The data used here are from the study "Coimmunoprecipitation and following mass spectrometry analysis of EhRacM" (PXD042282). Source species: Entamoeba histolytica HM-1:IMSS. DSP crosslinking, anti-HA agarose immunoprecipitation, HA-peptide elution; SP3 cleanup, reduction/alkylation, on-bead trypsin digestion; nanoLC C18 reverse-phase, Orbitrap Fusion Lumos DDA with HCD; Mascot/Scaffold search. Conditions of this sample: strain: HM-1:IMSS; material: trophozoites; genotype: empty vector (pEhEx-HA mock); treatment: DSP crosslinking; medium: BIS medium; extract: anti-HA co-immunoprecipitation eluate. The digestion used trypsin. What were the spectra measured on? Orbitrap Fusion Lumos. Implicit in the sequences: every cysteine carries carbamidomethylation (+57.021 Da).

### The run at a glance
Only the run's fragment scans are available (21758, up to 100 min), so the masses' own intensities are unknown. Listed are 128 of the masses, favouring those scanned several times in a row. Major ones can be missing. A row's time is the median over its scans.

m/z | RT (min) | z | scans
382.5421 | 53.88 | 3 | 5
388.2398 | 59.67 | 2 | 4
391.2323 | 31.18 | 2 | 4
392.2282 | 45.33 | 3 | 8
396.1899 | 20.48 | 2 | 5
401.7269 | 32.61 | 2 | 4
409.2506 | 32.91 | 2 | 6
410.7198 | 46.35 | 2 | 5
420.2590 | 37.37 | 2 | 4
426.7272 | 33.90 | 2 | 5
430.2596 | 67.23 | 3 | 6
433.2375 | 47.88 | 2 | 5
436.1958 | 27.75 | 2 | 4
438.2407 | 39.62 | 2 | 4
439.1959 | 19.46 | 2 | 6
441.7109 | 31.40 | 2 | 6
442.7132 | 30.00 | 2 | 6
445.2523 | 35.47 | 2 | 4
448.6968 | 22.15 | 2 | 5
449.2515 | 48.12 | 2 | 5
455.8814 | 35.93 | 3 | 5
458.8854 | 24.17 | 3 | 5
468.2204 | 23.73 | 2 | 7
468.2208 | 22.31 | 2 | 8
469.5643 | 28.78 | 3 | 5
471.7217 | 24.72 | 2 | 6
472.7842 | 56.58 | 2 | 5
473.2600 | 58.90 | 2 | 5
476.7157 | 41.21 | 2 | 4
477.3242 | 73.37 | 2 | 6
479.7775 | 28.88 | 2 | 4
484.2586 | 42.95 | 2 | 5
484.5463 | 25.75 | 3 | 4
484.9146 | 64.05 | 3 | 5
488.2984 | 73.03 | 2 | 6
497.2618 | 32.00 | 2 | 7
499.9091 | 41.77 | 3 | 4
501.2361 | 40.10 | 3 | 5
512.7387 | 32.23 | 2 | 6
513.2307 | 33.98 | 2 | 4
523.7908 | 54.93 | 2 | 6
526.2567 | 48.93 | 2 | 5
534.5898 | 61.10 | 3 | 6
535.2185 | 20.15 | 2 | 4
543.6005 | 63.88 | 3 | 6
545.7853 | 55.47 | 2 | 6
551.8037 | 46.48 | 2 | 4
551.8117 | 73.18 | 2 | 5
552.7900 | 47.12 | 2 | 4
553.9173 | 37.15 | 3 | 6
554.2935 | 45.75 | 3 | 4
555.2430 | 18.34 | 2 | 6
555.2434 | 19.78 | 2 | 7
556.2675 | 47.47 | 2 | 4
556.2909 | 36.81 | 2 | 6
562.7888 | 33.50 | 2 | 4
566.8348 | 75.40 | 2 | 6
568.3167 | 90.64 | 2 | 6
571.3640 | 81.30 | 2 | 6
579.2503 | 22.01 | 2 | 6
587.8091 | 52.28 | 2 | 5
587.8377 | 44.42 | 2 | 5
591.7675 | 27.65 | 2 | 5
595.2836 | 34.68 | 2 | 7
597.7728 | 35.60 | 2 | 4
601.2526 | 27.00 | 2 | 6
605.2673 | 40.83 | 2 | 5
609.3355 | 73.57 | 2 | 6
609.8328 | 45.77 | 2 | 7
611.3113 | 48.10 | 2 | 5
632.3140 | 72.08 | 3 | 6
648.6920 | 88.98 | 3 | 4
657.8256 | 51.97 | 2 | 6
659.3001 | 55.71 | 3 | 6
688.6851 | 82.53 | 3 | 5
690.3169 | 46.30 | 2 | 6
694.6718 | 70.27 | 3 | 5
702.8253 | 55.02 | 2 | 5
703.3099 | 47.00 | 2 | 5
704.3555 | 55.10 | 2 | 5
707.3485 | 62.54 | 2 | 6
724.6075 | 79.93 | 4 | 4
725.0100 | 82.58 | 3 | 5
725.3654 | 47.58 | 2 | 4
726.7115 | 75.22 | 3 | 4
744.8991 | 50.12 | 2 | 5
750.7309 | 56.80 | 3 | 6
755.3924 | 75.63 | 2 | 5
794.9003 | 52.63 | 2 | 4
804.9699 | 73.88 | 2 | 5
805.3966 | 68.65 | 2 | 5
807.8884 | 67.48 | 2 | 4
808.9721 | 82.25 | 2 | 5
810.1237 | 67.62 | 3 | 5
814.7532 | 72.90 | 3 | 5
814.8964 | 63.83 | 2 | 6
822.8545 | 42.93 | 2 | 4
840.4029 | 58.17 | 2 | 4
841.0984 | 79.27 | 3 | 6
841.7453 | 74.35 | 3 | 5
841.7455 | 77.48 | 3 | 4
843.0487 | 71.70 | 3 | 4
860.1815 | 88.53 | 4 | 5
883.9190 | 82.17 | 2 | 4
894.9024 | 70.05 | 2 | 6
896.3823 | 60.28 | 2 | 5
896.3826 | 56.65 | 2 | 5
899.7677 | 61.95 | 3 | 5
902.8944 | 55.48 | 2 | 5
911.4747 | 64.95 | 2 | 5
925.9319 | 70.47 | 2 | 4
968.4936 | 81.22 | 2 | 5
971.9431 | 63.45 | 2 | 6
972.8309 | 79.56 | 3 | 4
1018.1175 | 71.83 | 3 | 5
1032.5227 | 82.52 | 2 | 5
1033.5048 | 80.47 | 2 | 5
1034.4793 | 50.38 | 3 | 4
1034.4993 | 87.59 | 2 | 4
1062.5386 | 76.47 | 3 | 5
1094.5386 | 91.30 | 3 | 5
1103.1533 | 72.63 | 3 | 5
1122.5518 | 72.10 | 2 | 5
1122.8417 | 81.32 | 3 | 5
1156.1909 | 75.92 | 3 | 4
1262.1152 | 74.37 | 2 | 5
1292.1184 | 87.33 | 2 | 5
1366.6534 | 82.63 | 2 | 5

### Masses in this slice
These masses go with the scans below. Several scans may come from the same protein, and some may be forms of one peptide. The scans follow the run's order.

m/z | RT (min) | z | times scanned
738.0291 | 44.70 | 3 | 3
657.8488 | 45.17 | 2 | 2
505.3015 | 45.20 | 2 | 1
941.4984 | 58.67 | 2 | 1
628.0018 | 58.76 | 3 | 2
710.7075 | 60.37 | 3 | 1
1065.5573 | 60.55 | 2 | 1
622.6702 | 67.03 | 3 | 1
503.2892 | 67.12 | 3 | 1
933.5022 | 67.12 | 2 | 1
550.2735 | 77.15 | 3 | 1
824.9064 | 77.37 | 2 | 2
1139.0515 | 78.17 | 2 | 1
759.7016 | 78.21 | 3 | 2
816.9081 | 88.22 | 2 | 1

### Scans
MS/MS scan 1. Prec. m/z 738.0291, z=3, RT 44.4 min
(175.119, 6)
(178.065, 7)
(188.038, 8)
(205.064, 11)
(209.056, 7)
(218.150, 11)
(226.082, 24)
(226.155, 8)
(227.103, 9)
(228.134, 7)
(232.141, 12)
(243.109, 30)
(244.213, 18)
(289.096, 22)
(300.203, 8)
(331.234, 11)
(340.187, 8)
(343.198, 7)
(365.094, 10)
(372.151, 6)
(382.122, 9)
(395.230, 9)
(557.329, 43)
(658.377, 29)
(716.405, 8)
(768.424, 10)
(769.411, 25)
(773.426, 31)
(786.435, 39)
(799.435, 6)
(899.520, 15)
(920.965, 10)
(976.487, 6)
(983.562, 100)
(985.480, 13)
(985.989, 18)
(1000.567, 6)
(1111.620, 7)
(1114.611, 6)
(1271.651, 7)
Leading candidate: NQEDEGPKEANTIQTPELAK - 99%
Protein: proton-translocating NAD(P)(+) transhydrogenase (EHI_014030, A0A8U0WPM4)
Peak assignments: {"y2": 218.150, "b2-NH3": 226.082, "int. PK": 226.155, "int. PE": 227.103, "b2": 243.109, "y3": 331.234, "int. PEL": 340.187, "int. TIQ": 343.198, "b3": 372.151, "y5": 557.329, "y6": 658.377, "y7-H2O": 768.424, "y7-NH3": 769.411, "y7": 786.435, "y8": 899.520, "y17 2+": 920.965, "y18-H2O 2+": 976.487, "y18 2+": 985.480, "y18 2+ isotope": 985.989, "y9": 1000.567, "y10": 1114.611}

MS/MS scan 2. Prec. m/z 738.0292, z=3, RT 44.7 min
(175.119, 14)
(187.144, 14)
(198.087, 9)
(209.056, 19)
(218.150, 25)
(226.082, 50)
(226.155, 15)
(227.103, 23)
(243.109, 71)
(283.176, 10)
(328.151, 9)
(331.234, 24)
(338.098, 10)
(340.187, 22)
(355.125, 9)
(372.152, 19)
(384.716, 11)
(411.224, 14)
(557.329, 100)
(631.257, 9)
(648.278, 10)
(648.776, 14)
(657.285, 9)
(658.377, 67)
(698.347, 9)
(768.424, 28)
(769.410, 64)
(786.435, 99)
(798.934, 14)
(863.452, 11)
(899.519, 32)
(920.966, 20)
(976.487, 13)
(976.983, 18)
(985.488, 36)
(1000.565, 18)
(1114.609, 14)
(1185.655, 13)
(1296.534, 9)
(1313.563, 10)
Same precursor as scan 1 and at about the same time. The peaks in common include that scan's y5, y6, y7, y8, y9, y10, y17 2+ and y18 2+.
Leading candidate: NQEDEGPKEANTIQTPELAK - 99%
Protein: proton-translocating NAD(P)(+) transhydrogenase (EHI_014030, A0A8U0WPM4)
Peak assignments: {"y2": 218.150, "b2-NH3": 226.082, "int. PK": 226.155, "int. PE": 227.103, "b2": 243.109, "int. GPK": 283.176, "int. TPE": 328.151, "y3": 331.234, "int. PEL": 340.187, "b3-NH3": 355.125, "b3": 372.152, "y7-H2O 2+": 384.716, "int. PELA": 411.224, "y5": 557.329, "b12-H2O 2+": 648.278, "b12-NH3 2+": 648.776, "b12 2+": 657.285, "y6": 658.377, "y7-H2O": 768.424, "y7-NH3": 769.410, "y7": 786.435, "y15 2+": 798.934, "y16 2+": 863.452, "y8": 899.519, "y17 2+": 920.966, "y18-H2O 2+": 976.487, "y18-NH3 2+": 976.983, "y18 2+": 985.488, "y9": 1000.565, "y10": 1114.609, "y11": 1185.655, "b12-NH3": 1296.534, "b12": 1313.563}

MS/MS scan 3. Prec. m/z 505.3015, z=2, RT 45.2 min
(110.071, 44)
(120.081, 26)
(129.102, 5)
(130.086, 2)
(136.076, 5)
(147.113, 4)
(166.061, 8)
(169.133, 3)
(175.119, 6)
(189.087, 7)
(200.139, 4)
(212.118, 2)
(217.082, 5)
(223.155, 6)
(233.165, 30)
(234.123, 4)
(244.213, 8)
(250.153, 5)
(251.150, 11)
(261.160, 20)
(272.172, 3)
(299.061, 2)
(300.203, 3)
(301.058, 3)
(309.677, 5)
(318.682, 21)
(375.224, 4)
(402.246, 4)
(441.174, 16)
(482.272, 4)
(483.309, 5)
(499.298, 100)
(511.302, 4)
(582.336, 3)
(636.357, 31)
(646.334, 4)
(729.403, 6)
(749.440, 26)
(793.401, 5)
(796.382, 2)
Leading candidate: FIIHPVAGR - 99%
Protein: proton-translocating NAD(P)(+) transhydrogenase (EHI_014030, A0A8U0WPM4)
Peak assignments: {"imm. H": 110.071, "imm. F": 120.081, "y1": 175.119, "int. IH-CO": 223.155, "a2": 233.165, "y5 2+": 250.153, "int. IH": 251.150, "b2": 261.160, "y6 2+": 318.682, "y7 2+": 375.224, "y4": 402.246, "y5-NH3": 482.272, "a4": 483.309, "y5": 499.298, "b4": 511.302, "y6": 636.357, "y7": 749.440}

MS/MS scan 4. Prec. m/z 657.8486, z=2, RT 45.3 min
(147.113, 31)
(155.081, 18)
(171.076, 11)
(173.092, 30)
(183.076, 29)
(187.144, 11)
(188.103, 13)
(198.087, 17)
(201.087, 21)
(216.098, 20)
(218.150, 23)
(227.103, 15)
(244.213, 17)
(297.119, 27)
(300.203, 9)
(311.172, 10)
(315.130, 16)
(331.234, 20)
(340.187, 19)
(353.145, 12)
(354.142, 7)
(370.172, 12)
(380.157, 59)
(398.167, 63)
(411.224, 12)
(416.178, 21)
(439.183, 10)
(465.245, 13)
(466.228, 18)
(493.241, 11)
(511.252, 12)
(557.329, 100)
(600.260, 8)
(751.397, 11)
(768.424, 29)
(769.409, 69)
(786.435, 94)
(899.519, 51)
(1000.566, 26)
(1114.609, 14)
Relative to scan 1, this peptide measures about 897.38 Da lighter. Shared peaks include scan 1's y2, y3, y5, y7, y8, y9 and y10.
Leading candidate: EANTIQTPELAK - 99%
Protein: proton-translocating NAD(P)(+) transhydrogenase (EHI_014030, A0A8U0WPM4)
Peak assignments: {"y1": 147.113, "a2": 173.092, "b2-H2O": 183.076, "int. NT-CO": 188.103, "int. NT-H2O": 198.087, "b2": 201.087, "int. NT": 216.098, "y2": 218.150, "int. PE": 227.103, "b3-H2O": 297.119, "b3": 315.130, "y3": 331.234, "int. PEL": 340.187, "b4-H2O": 398.167, "int. PELA": 411.224, "b4": 416.178, "b5-H2O": 511.252, "y5": 557.329, "y7-H2O": 768.424, "y7-NH3": 769.409, "y7": 786.435, "y8": 899.519, "y9": 1000.566, "y10": 1114.609}

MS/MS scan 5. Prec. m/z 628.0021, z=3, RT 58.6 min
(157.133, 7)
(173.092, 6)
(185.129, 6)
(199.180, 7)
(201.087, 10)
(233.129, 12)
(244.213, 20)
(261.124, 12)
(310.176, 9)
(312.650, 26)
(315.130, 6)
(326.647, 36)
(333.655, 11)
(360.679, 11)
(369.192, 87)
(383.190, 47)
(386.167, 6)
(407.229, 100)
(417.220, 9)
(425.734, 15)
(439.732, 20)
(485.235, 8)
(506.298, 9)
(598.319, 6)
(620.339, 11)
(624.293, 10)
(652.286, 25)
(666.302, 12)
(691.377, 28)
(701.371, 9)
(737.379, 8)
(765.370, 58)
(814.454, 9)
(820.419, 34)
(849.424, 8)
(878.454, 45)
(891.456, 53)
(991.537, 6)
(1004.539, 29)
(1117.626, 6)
Leading candidate: LPGHM[Oxidation]NVLLAEANVPYK - 99%
Protein: proton-translocating NAD(P)(+) transhydrogenase (EHI_014030, A0A8U0WPM4)
Peak assignments: {"int. LA-CO": 157.133, "int. AE-CO": 173.092, "int. LA": 185.129, "int. AE": 201.087, "int. PY-CO": 233.129, "int. PY": 261.124, "y2": 310.176, "int. EAN": 315.130, "b6 2+": 333.655, "b7 2+": 383.190, "int. AEAN": 386.167, "y3": 407.229, "b8 2+": 439.732, "y4": 506.298, "y5": 620.339, "int. PGHM[Oxidation]NV": 652.286, "b6": 666.302, "y6": 691.377, "b7-CH4SO": 701.371, "a7": 737.379, "b7": 765.370, "b8-CH4SO": 814.454, "y7": 820.419, "b8": 878.454, "y8": 891.456, "b9": 991.537, "y9": 1004.539, "y10": 1117.626}

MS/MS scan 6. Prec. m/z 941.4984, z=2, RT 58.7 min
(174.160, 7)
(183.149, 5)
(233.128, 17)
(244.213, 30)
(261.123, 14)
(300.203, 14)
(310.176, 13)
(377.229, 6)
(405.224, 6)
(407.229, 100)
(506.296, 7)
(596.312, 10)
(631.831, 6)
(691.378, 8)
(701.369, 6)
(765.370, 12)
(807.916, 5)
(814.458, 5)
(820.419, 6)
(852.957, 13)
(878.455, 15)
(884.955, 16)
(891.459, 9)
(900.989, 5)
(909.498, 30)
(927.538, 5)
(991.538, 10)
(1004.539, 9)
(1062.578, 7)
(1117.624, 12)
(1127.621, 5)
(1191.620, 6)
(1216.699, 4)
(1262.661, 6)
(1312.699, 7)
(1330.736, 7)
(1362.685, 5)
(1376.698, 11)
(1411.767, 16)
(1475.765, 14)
The same neutral mass as scan 5, at another charge and at about the same time. Recurring here: scan 5's y2, y3, y4, y6, y7, y8, y9 and y10.
Leading candidate: LPGHM[Oxidation]NVLLAEANVPYK - 99%
Protein: proton-translocating NAD(P)(+) transhydrogenase (EHI_014030, A0A8U0WPM4)
Peak assignments: {"a2": 183.149, "int. PY-CO": 233.128, "int. PY": 261.123, "y2": 310.176, "a4": 377.229, "b4": 405.224, "y3": 407.229, "y4": 506.296, "b11 2+": 596.312, "b12 2+": 631.831, "y6": 691.378, "b7-CH4SO": 701.369, "b7": 765.370, "y14 2+": 807.916, "b8-CH4SO": 814.458, "y7": 820.419, "y16-CH4SO 2+": 852.957, "b8": 878.455, "y16 2+": 884.955, "y8": 891.459, "parent-CH4SO 2+": 909.498, "b9-CH4SO": 927.538, "b9": 991.538, "y9": 1004.539, "b10": 1062.578, "y10": 1117.624, "b11-CH4SO": 1127.621, "b11": 1191.620, "y11": 1216.699, "b12": 1262.661, "b13-CH4SO": 1312.699, "y12": 1330.736, "b13": 1376.698, "b14-CH4SO": 1411.767, "b14": 1475.765}

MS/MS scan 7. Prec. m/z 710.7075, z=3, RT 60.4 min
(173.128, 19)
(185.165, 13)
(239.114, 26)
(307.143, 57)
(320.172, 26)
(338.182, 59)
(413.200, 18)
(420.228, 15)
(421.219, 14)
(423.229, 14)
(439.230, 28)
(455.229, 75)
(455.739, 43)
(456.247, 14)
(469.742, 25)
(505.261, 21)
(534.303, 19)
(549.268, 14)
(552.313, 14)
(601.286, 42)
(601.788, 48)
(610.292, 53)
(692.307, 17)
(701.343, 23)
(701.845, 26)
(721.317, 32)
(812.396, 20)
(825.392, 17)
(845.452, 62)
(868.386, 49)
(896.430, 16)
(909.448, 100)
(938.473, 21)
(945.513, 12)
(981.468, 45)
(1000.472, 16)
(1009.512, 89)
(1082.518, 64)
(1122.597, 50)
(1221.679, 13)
Leading candidate: LLM[Oxidation]EAHNIAIVPGYGM[Oxidation]AVAK - 90%
Protein: proton-translocating NAD(P)(+) transhydrogenase (EHI_014030, A0A8U0WPM4)
Peak assignments: {"b7 2+": 413.200, "y9-CH4SO 2+": 423.229, "y9 2+": 455.229, "b8 2+": 469.742, "b9 2+": 505.261, "y8": 812.396, "b7": 825.392, "y9-CH4SO": 845.452, "y9": 909.448, "b8": 938.473, "b9-CH4SO": 945.513, "b9": 1009.512, "b10": 1122.597}

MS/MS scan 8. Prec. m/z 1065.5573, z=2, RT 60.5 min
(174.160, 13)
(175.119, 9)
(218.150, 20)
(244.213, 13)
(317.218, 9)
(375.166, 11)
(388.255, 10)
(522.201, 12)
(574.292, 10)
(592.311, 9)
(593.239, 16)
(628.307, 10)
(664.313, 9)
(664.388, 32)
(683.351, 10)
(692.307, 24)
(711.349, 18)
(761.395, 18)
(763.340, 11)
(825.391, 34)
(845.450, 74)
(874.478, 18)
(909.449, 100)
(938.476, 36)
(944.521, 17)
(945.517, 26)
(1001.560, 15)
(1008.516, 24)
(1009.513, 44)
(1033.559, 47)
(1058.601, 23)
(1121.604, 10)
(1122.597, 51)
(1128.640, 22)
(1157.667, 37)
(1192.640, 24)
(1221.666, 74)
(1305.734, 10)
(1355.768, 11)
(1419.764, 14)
Same neutral mass as scan 7, in a different charge state and at about the same time. Recurring here: that scan's b7, b8, b9, b10 and y9.
Leading candidate: LLM[Oxidation]EAHNIAIVPGYGM[Oxidation]AVAK - 99%
Protein: proton-translocating NAD(P)(+) transhydrogenase (EHI_014030, A0A8U0WPM4)
Peak assignments: {"y2": 218.150, "y3": 317.218, "int. PGYG": 375.166, "y4": 388.255, "int. PGYGM[Oxidation]": 522.201, "b5": 574.292, "y6": 592.311, "int. PGYGM[Oxidation]A": 593.239, "a6": 683.351, "b6": 711.349, "b14-NH3 2+": 761.395, "b7": 825.391, "y9-CH4SO": 845.450, "b8-CH4SO": 874.478, "y9": 909.449, "b8": 938.476, "y10-CH4SO": 944.521, "b9-CH4SO": 945.517, "y10": 1008.516, "b9": 1009.513, "parent-CH4SO 2+": 1033.559, "b10-CH4SO": 1058.601, "y11": 1121.604, "b10": 1122.597, "y12-CH4SO": 1128.640, "b11-CH4SO": 1157.667, "y12": 1192.640, "b11": 1221.666, "y13": 1305.734, "y14-CH4SO": 1355.768, "y14": 1419.764}

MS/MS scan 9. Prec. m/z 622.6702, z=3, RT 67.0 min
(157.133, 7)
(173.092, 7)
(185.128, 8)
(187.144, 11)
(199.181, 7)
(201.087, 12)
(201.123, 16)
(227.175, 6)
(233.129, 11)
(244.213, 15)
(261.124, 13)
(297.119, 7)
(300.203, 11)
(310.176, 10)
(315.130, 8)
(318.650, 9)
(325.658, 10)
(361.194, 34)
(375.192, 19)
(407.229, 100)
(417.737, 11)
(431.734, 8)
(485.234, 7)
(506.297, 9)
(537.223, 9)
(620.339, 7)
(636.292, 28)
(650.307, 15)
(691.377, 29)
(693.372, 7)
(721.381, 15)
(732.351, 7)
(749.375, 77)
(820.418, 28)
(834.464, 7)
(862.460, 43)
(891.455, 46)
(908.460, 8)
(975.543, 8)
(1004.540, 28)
Against scan 6, this peptide measures about 15.99 Da lighter. The peaks in common include that scan's y2, y3, y4, y6, y7, y8 and y9. Moved by the same mass: scan 6's b7 to 749.375, b8 to 862.460, b9 to 975.543.
Leading candidate: LPGHMNVLLAEANVPYK - 99%
Protein: proton-translocating NAD(P)(+) transhydrogenase (EHI_014030, A0A8U0WPM4)
Peak assignments: {"int. LA-CO": 157.133, "int. AE-CO": 173.092, "int. LA": 185.128, "int. LL-CO": 199.181, "int. AE": 201.087, "int. LL": 227.175, "int. PY-CO": 233.129, "int. PY": 261.124, "int. EAN-H2O": 297.119, "y2": 310.176, "int. EAN": 315.130, "b6 2+": 325.658, "b7 2+": 375.192, "y3": 407.229, "b8 2+": 431.734, "y4": 506.297, "int. PGHMN": 537.223, "y5": 620.339, "int. PGHMNV": 636.292, "b6": 650.307, "y6": 691.377, "b14-H2O 2+": 721.381, "b7-NH3": 732.351, "b7": 749.375, "y7": 820.418, "a8": 834.464, "b8": 862.460, "y8": 891.455, "b9": 975.543, "y9": 1004.540}

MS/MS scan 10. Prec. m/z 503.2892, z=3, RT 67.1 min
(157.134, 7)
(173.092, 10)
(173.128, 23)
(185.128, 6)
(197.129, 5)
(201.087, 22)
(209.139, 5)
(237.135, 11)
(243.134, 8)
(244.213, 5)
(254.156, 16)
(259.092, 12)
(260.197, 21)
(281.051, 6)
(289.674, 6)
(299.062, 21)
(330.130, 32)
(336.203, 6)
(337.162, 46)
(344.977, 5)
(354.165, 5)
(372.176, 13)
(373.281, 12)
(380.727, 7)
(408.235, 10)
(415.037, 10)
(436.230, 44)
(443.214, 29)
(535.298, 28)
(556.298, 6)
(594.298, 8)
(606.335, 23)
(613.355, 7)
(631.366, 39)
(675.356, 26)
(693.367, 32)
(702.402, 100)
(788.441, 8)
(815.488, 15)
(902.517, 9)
Leading candidate: AQHVVASLAEELIK - 99%
Protein: proton-translocating NAD(P)(+) transhydrogenase (EHI_014030, A0A8U0WPM4)
Peak assignments: {"int. LA-CO": 157.134, "int. AE-CO": 173.092, "int. LA": 185.128, "int. AE": 201.087, "int. HV-CO": 209.139, "int. HV": 237.135, "int. EL": 243.134, "int. EE": 259.092, "y2": 260.197, "int. AEE": 330.130, "int. HVV": 336.203, "b3": 337.162, "int. EEL-H2O": 354.165, "int. EEL": 372.176, "y3": 373.281, "a4": 408.235, "b4": 436.230, "int. LAEE": 443.214, "b5": 535.298, "b6": 606.335, "y5-H2O": 613.355, "y5": 631.366, "b7-H2O": 675.356, "b7": 693.367, "y6": 702.402, "b8-H2O": 788.441, "y7": 815.488, "y8": 902.517}

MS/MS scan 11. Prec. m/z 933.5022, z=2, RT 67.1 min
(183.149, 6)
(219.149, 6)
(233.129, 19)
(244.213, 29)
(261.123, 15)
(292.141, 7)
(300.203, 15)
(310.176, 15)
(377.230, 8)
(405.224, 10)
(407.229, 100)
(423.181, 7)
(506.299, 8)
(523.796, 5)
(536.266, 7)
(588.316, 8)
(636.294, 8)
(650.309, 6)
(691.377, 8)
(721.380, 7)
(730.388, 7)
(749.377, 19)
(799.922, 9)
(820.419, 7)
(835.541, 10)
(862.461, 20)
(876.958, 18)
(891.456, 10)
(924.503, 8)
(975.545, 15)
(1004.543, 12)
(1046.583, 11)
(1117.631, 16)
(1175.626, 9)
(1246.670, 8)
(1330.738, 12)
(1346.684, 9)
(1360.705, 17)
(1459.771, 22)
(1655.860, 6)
Same neutral mass as scan 9, at another charge and at about the same time. The peaks in common include scan 9's b9, y2, y3, y4, y6, y7, y8 and y9.
Leading candidate: LPGHMNVLLAEANVPYK - 99%
Protein: proton-translocating NAD(P)(+) transhydrogenase (EHI_014030, A0A8U0WPM4)
Peak assignments: {"a2": 183.149, "int. PY-CO": 233.129, "int. PY": 261.123, "int. PGH": 292.141, "y2": 310.176, "a4": 377.230, "b4": 405.224, "y3": 407.229, "int. PGHM": 423.181, "y4": 506.299, "b10 2+": 523.796, "b5": 536.266, "b11 2+": 588.316, "int. PGHMNV": 636.294, "b6": 650.309, "y6": 691.377, "b14-H2O 2+": 721.380, "b14 2+": 730.388, "b7": 749.377, "y14 2+": 799.922, "y7": 820.419, "b8": 862.461, "y16 2+": 876.958, "y8": 891.456, "parent-H2O 2+": 924.503, "b9": 975.545, "y9": 1004.543, "b10": 1046.583, "y10": 1117.631, "b11": 1175.626, "b12": 1246.670, "y12": 1330.738, "b13": 1360.705, "b14": 1459.771, "y15": 1655.860}

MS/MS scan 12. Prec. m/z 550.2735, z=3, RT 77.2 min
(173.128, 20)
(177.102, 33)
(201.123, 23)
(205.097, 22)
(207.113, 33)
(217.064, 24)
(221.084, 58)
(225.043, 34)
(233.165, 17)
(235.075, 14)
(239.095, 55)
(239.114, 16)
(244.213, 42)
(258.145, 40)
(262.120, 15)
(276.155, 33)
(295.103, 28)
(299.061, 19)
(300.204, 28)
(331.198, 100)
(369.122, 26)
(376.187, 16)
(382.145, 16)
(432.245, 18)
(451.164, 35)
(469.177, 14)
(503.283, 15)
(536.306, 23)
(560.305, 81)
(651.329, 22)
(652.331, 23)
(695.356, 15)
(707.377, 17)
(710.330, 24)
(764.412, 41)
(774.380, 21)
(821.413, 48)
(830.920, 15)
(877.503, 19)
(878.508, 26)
Leading candidate: SFM[Oxidation]SVIFGGFGATPSK - 99%
Protein: proton-translocating NAD(P)(+) transhydrogenase (EHI_014030, A0A8U0WPM4)
Peak assignments: {"a2": 207.113, "int. FGG": 262.120, "y3": 331.198, "b3": 382.145, "y4": 432.245, "b4-H2O": 451.164, "b4": 469.177, "y5": 503.283, "y6": 560.305, "y7": 707.377, "y9": 821.413}

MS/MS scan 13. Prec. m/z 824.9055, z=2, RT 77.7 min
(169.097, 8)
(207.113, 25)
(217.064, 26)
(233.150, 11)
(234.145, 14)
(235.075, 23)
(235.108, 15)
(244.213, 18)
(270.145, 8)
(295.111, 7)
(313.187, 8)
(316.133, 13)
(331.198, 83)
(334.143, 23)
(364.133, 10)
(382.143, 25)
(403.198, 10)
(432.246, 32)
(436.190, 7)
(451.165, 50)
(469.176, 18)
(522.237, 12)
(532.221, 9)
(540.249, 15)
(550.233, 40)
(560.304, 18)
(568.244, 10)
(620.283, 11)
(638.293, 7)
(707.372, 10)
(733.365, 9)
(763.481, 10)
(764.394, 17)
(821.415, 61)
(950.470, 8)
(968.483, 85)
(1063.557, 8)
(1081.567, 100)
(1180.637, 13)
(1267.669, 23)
The same neutral mass as scan 12, in a different charge state. Recurring here: scan 12's b3, b4, y3, y4, y6, y7 and y9.
Leading candidate: SFM[Oxidation]SVIFGGFGATPSK - 99%
Protein: proton-translocating NAD(P)(+) transhydrogenase (EHI_014030, A0A8U0WPM4)
Peak assignments: {"a2": 207.113, "int. M[Oxidation]S-H2O": 217.064, "y2": 234.145, "int. M[Oxidation]S": 235.075, "b2": 235.108, "int. ATP": 270.145, "int. FM[Oxidation]": 295.111, "y3-H2O": 313.187, "int. M[Oxidation]SV-H2O": 316.133, "y3": 331.198, "int. M[Oxidation]SV": 334.143, "b3-H2O": 364.133, "b3": 382.143, "y4": 432.246, "b4-H2O": 451.165, "b4": 469.176, "a5": 540.249, "b5-H2O": 550.233, "y6": 560.304, "b5": 568.244, "y7": 707.372, "y8": 764.394, "y9": 821.415, "y10-H2O": 950.470, "y10": 968.483, "y11-H2O": 1063.557, "y11": 1081.567, "y12": 1180.637, "y13": 1267.669}

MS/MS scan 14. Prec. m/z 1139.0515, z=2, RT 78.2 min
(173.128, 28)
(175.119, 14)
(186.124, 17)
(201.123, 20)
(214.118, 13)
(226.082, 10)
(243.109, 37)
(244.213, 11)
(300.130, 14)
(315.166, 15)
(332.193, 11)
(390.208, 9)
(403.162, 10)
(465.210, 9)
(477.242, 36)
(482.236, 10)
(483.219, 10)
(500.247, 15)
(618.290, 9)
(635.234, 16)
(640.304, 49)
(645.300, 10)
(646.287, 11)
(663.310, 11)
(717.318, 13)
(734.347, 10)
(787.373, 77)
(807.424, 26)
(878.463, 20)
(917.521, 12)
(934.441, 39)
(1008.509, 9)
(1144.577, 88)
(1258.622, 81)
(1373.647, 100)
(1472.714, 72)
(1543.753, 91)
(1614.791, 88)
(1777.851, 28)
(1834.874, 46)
Leading candidate: SLNQGYAAVDNPLFFYSNTR - 99%
Protein: proton-translocating NAD(P)(+) transhydrogenase (EHI_014030, A0A8U0WPM4)
Peak assignments: {"a2": 173.128, "y1": 175.119, "b2": 201.123, "int. NQ": 243.109, "int. NQG": 300.130, "b3": 315.166, "y3": 390.208, "y4": 477.242, "b5-H2O": 482.236, "b5-NH3": 483.219, "b5": 500.247, "y5": 640.304, "b6-H2O": 645.300, "b6-NH3": 646.287, "b6": 663.310, "b7-NH3": 717.318, "b7": 734.347, "y6": 787.373, "y7": 934.441, "y9": 1144.577, "y10": 1258.622, "y11": 1373.647, "y12": 1472.714, "y13": 1543.753, "y14": 1614.791, "y15": 1777.851, "y16": 1834.874}

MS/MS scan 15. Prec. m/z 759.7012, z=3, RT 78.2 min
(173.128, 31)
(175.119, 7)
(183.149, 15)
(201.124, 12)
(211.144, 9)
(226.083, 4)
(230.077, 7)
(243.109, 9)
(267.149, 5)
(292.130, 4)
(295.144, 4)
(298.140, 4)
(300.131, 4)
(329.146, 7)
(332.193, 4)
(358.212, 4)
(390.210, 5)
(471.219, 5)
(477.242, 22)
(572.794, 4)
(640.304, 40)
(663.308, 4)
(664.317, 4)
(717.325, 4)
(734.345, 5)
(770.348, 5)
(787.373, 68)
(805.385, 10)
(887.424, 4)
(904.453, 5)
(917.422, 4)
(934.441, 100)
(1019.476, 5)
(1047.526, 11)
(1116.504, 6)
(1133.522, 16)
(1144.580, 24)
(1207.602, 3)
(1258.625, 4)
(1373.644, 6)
The same neutral mass as scan 14, at another charge and at about the same time. Shared peaks include scan 14's y3, y4, y5, y6, y7, y9, y10 and y11.
Leading candidate: SLNQGYAAVDNPLFFYSNTR - 99%
Protein: proton-translocating NAD(P)(+) transhydrogenase (EHI_014030, A0A8U0WPM4)
Peak assignments: {"a2": 173.128, "y1": 175.119, "int. PL-CO": 183.149, "b2": 201.124, "int. PL": 211.144, "int. DN": 230.077, "int. NQ": 243.109, "int. FF-CO": 267.149, "int. GYA": 292.130, "int. FF": 295.144, "b3-NH3": 298.140, "int. NQG": 300.131, "int. VDN": 329.146, "int. PLF": 358.212, "y3": 390.210, "y4": 477.242, "y9 2+": 572.794, "y5": 640.304, "b6": 663.308, "b7-NH3": 717.325, "b7": 734.345, "y6-NH3": 770.348, "y6": 787.373, "b8": 805.385, "b9-NH3": 887.424, "b9": 904.453, "y7-NH3": 917.422, "y7": 934.441, "b10": 1019.476, "y8": 1047.526, "b11-NH3": 1116.504, "b11": 1133.522, "y9": 1144.580, "y10": 1258.625, "y11": 1373.644}

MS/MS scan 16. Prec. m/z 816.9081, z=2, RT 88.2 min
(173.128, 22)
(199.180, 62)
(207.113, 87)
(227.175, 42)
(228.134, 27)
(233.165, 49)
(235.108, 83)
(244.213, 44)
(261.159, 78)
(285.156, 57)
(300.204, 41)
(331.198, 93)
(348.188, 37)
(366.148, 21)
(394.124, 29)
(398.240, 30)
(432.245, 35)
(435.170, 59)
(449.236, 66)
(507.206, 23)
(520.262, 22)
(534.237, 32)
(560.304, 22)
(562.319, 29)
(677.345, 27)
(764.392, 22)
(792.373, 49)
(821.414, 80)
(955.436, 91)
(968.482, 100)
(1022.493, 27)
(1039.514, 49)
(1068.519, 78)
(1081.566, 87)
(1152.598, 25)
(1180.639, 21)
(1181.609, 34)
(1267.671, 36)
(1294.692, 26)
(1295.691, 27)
Against scan 13, the neutral mass is about 15.99 Da lighter. Recurring here: that scan's y4, y6, y8, y9, y10, y11, y12 and y13. Shifted by that mass: that scan's b3 to 366.148.
Leading candidate: SFMSVIFGGFGATPSK - 99%
Protein: proton-translocating NAD(P)(+) transhydrogenase (EHI_014030, A0A8U0WPM4)
Peak assignments: {"a2": 207.113, "int. IF-CO": 233.165, "b2": 235.108, "int. IF": 261.159, "y3": 331.198, "b3": 366.148, "y4": 432.245, "b4-H2O": 435.170, "b5-H2O": 534.237, "y6": 560.304, "y8": 764.392, "y9": 821.414, "y10": 968.482, "y11": 1081.566, "y12": 1180.639, "y13": 1267.671}
Likely interfering peptide: INGIIDQNNGILILYDDITSNK, charge 3, m/z 816.10; its peaks: b2 228.134, b3 285.156, y3 348.188, b4 398.240, y4 449.236, y5 562.319, y6 677.345, y7 792.373, y8 955.436, b10 1039.514, y9 1068.519, b11 1152.598, y10 1181.609, y11 1294.692

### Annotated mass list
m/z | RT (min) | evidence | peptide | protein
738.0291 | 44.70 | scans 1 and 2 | NQEDEGPKEANTIQTPELAK | proton-translocating NAD(P)(+) transhydrogenase (A0A8U0WPM4)
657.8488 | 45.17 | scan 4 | EANTIQTPELAK | proton-translocating NAD(P)(+) transhydrogenase (A0A8U0WPM4)
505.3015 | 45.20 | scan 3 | FIIHPVAGR | proton-translocating NAD(P)(+) transhydrogenase (A0A8U0WPM4)
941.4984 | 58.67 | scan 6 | LPGHM[Oxidation]NVLLAEANVPYK | proton-translocating NAD(P)(+) transhydrogenase (A0A8U0WPM4)
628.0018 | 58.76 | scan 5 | LPGHM[Oxidation]NVLLAEANVPYK | proton-translocating NAD(P)(+) transhydrogenase (A0A8U0WPM4)
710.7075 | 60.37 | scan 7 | LLM[Oxidation]EAHNIAIVPGYGM[Oxidation]AVAK | proton-translocating NAD(P)(+) transhydrogenase (A0A8U0WPM4)
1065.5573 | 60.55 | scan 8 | LLM[Oxidation]EAHNIAIVPGYGM[Oxidation]AVAK | proton-translocating NAD(P)(+) transhydrogenase (A0A8U0WPM4)
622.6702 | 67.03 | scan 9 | LPGHMNVLLAEANVPYK | proton-translocating NAD(P)(+) transhydrogenase (A0A8U0WPM4)
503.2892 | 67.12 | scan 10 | AQHVVASLAEELIK | proton-translocating NAD(P)(+) transhydrogenase (A0A8U0WPM4)
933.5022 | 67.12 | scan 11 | LPGHMNVLLAEANVPYK | proton-translocating NAD(P)(+) transhydrogenase (A0A8U0WPM4)
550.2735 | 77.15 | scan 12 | SFM[Oxidation]SVIFGGFGATPSK | proton-translocating NAD(P)(+) transhydrogenase (A0A8U0WPM4)
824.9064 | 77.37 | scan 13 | SFM[Oxidation]SVIFGGFGATPSK | proton-translocating NAD(P)(+) transhydrogenase (A0A8U0WPM4)
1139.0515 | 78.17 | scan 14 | SLNQGYAAVDNPLFFYSNTR | proton-translocating NAD(P)(+) transhydrogenase (A0A8U0WPM4)
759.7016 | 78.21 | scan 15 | SLNQGYAAVDNPLFFYSNTR | proton-translocating NAD(P)(+) transhydrogenase (A0A8U0WPM4)
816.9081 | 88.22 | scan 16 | SFMSVIFGGFGATPSK | proton-translocating NAD(P)(+) transhydrogenase (A0A8U0WPM4)

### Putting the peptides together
- Scans 1, 2, 3, 4, 5, 6, 7, 8, 9, 10, 11, 12, 13, 14, 15 and 16: 8 peptides of proton-translocating NAD(P)(+) transhydrogenase (EHI_014030, A0A8U0WPM4). These scans cover residues 329-344, 347-400, 407-432 and 490-509 of its 1083 residues.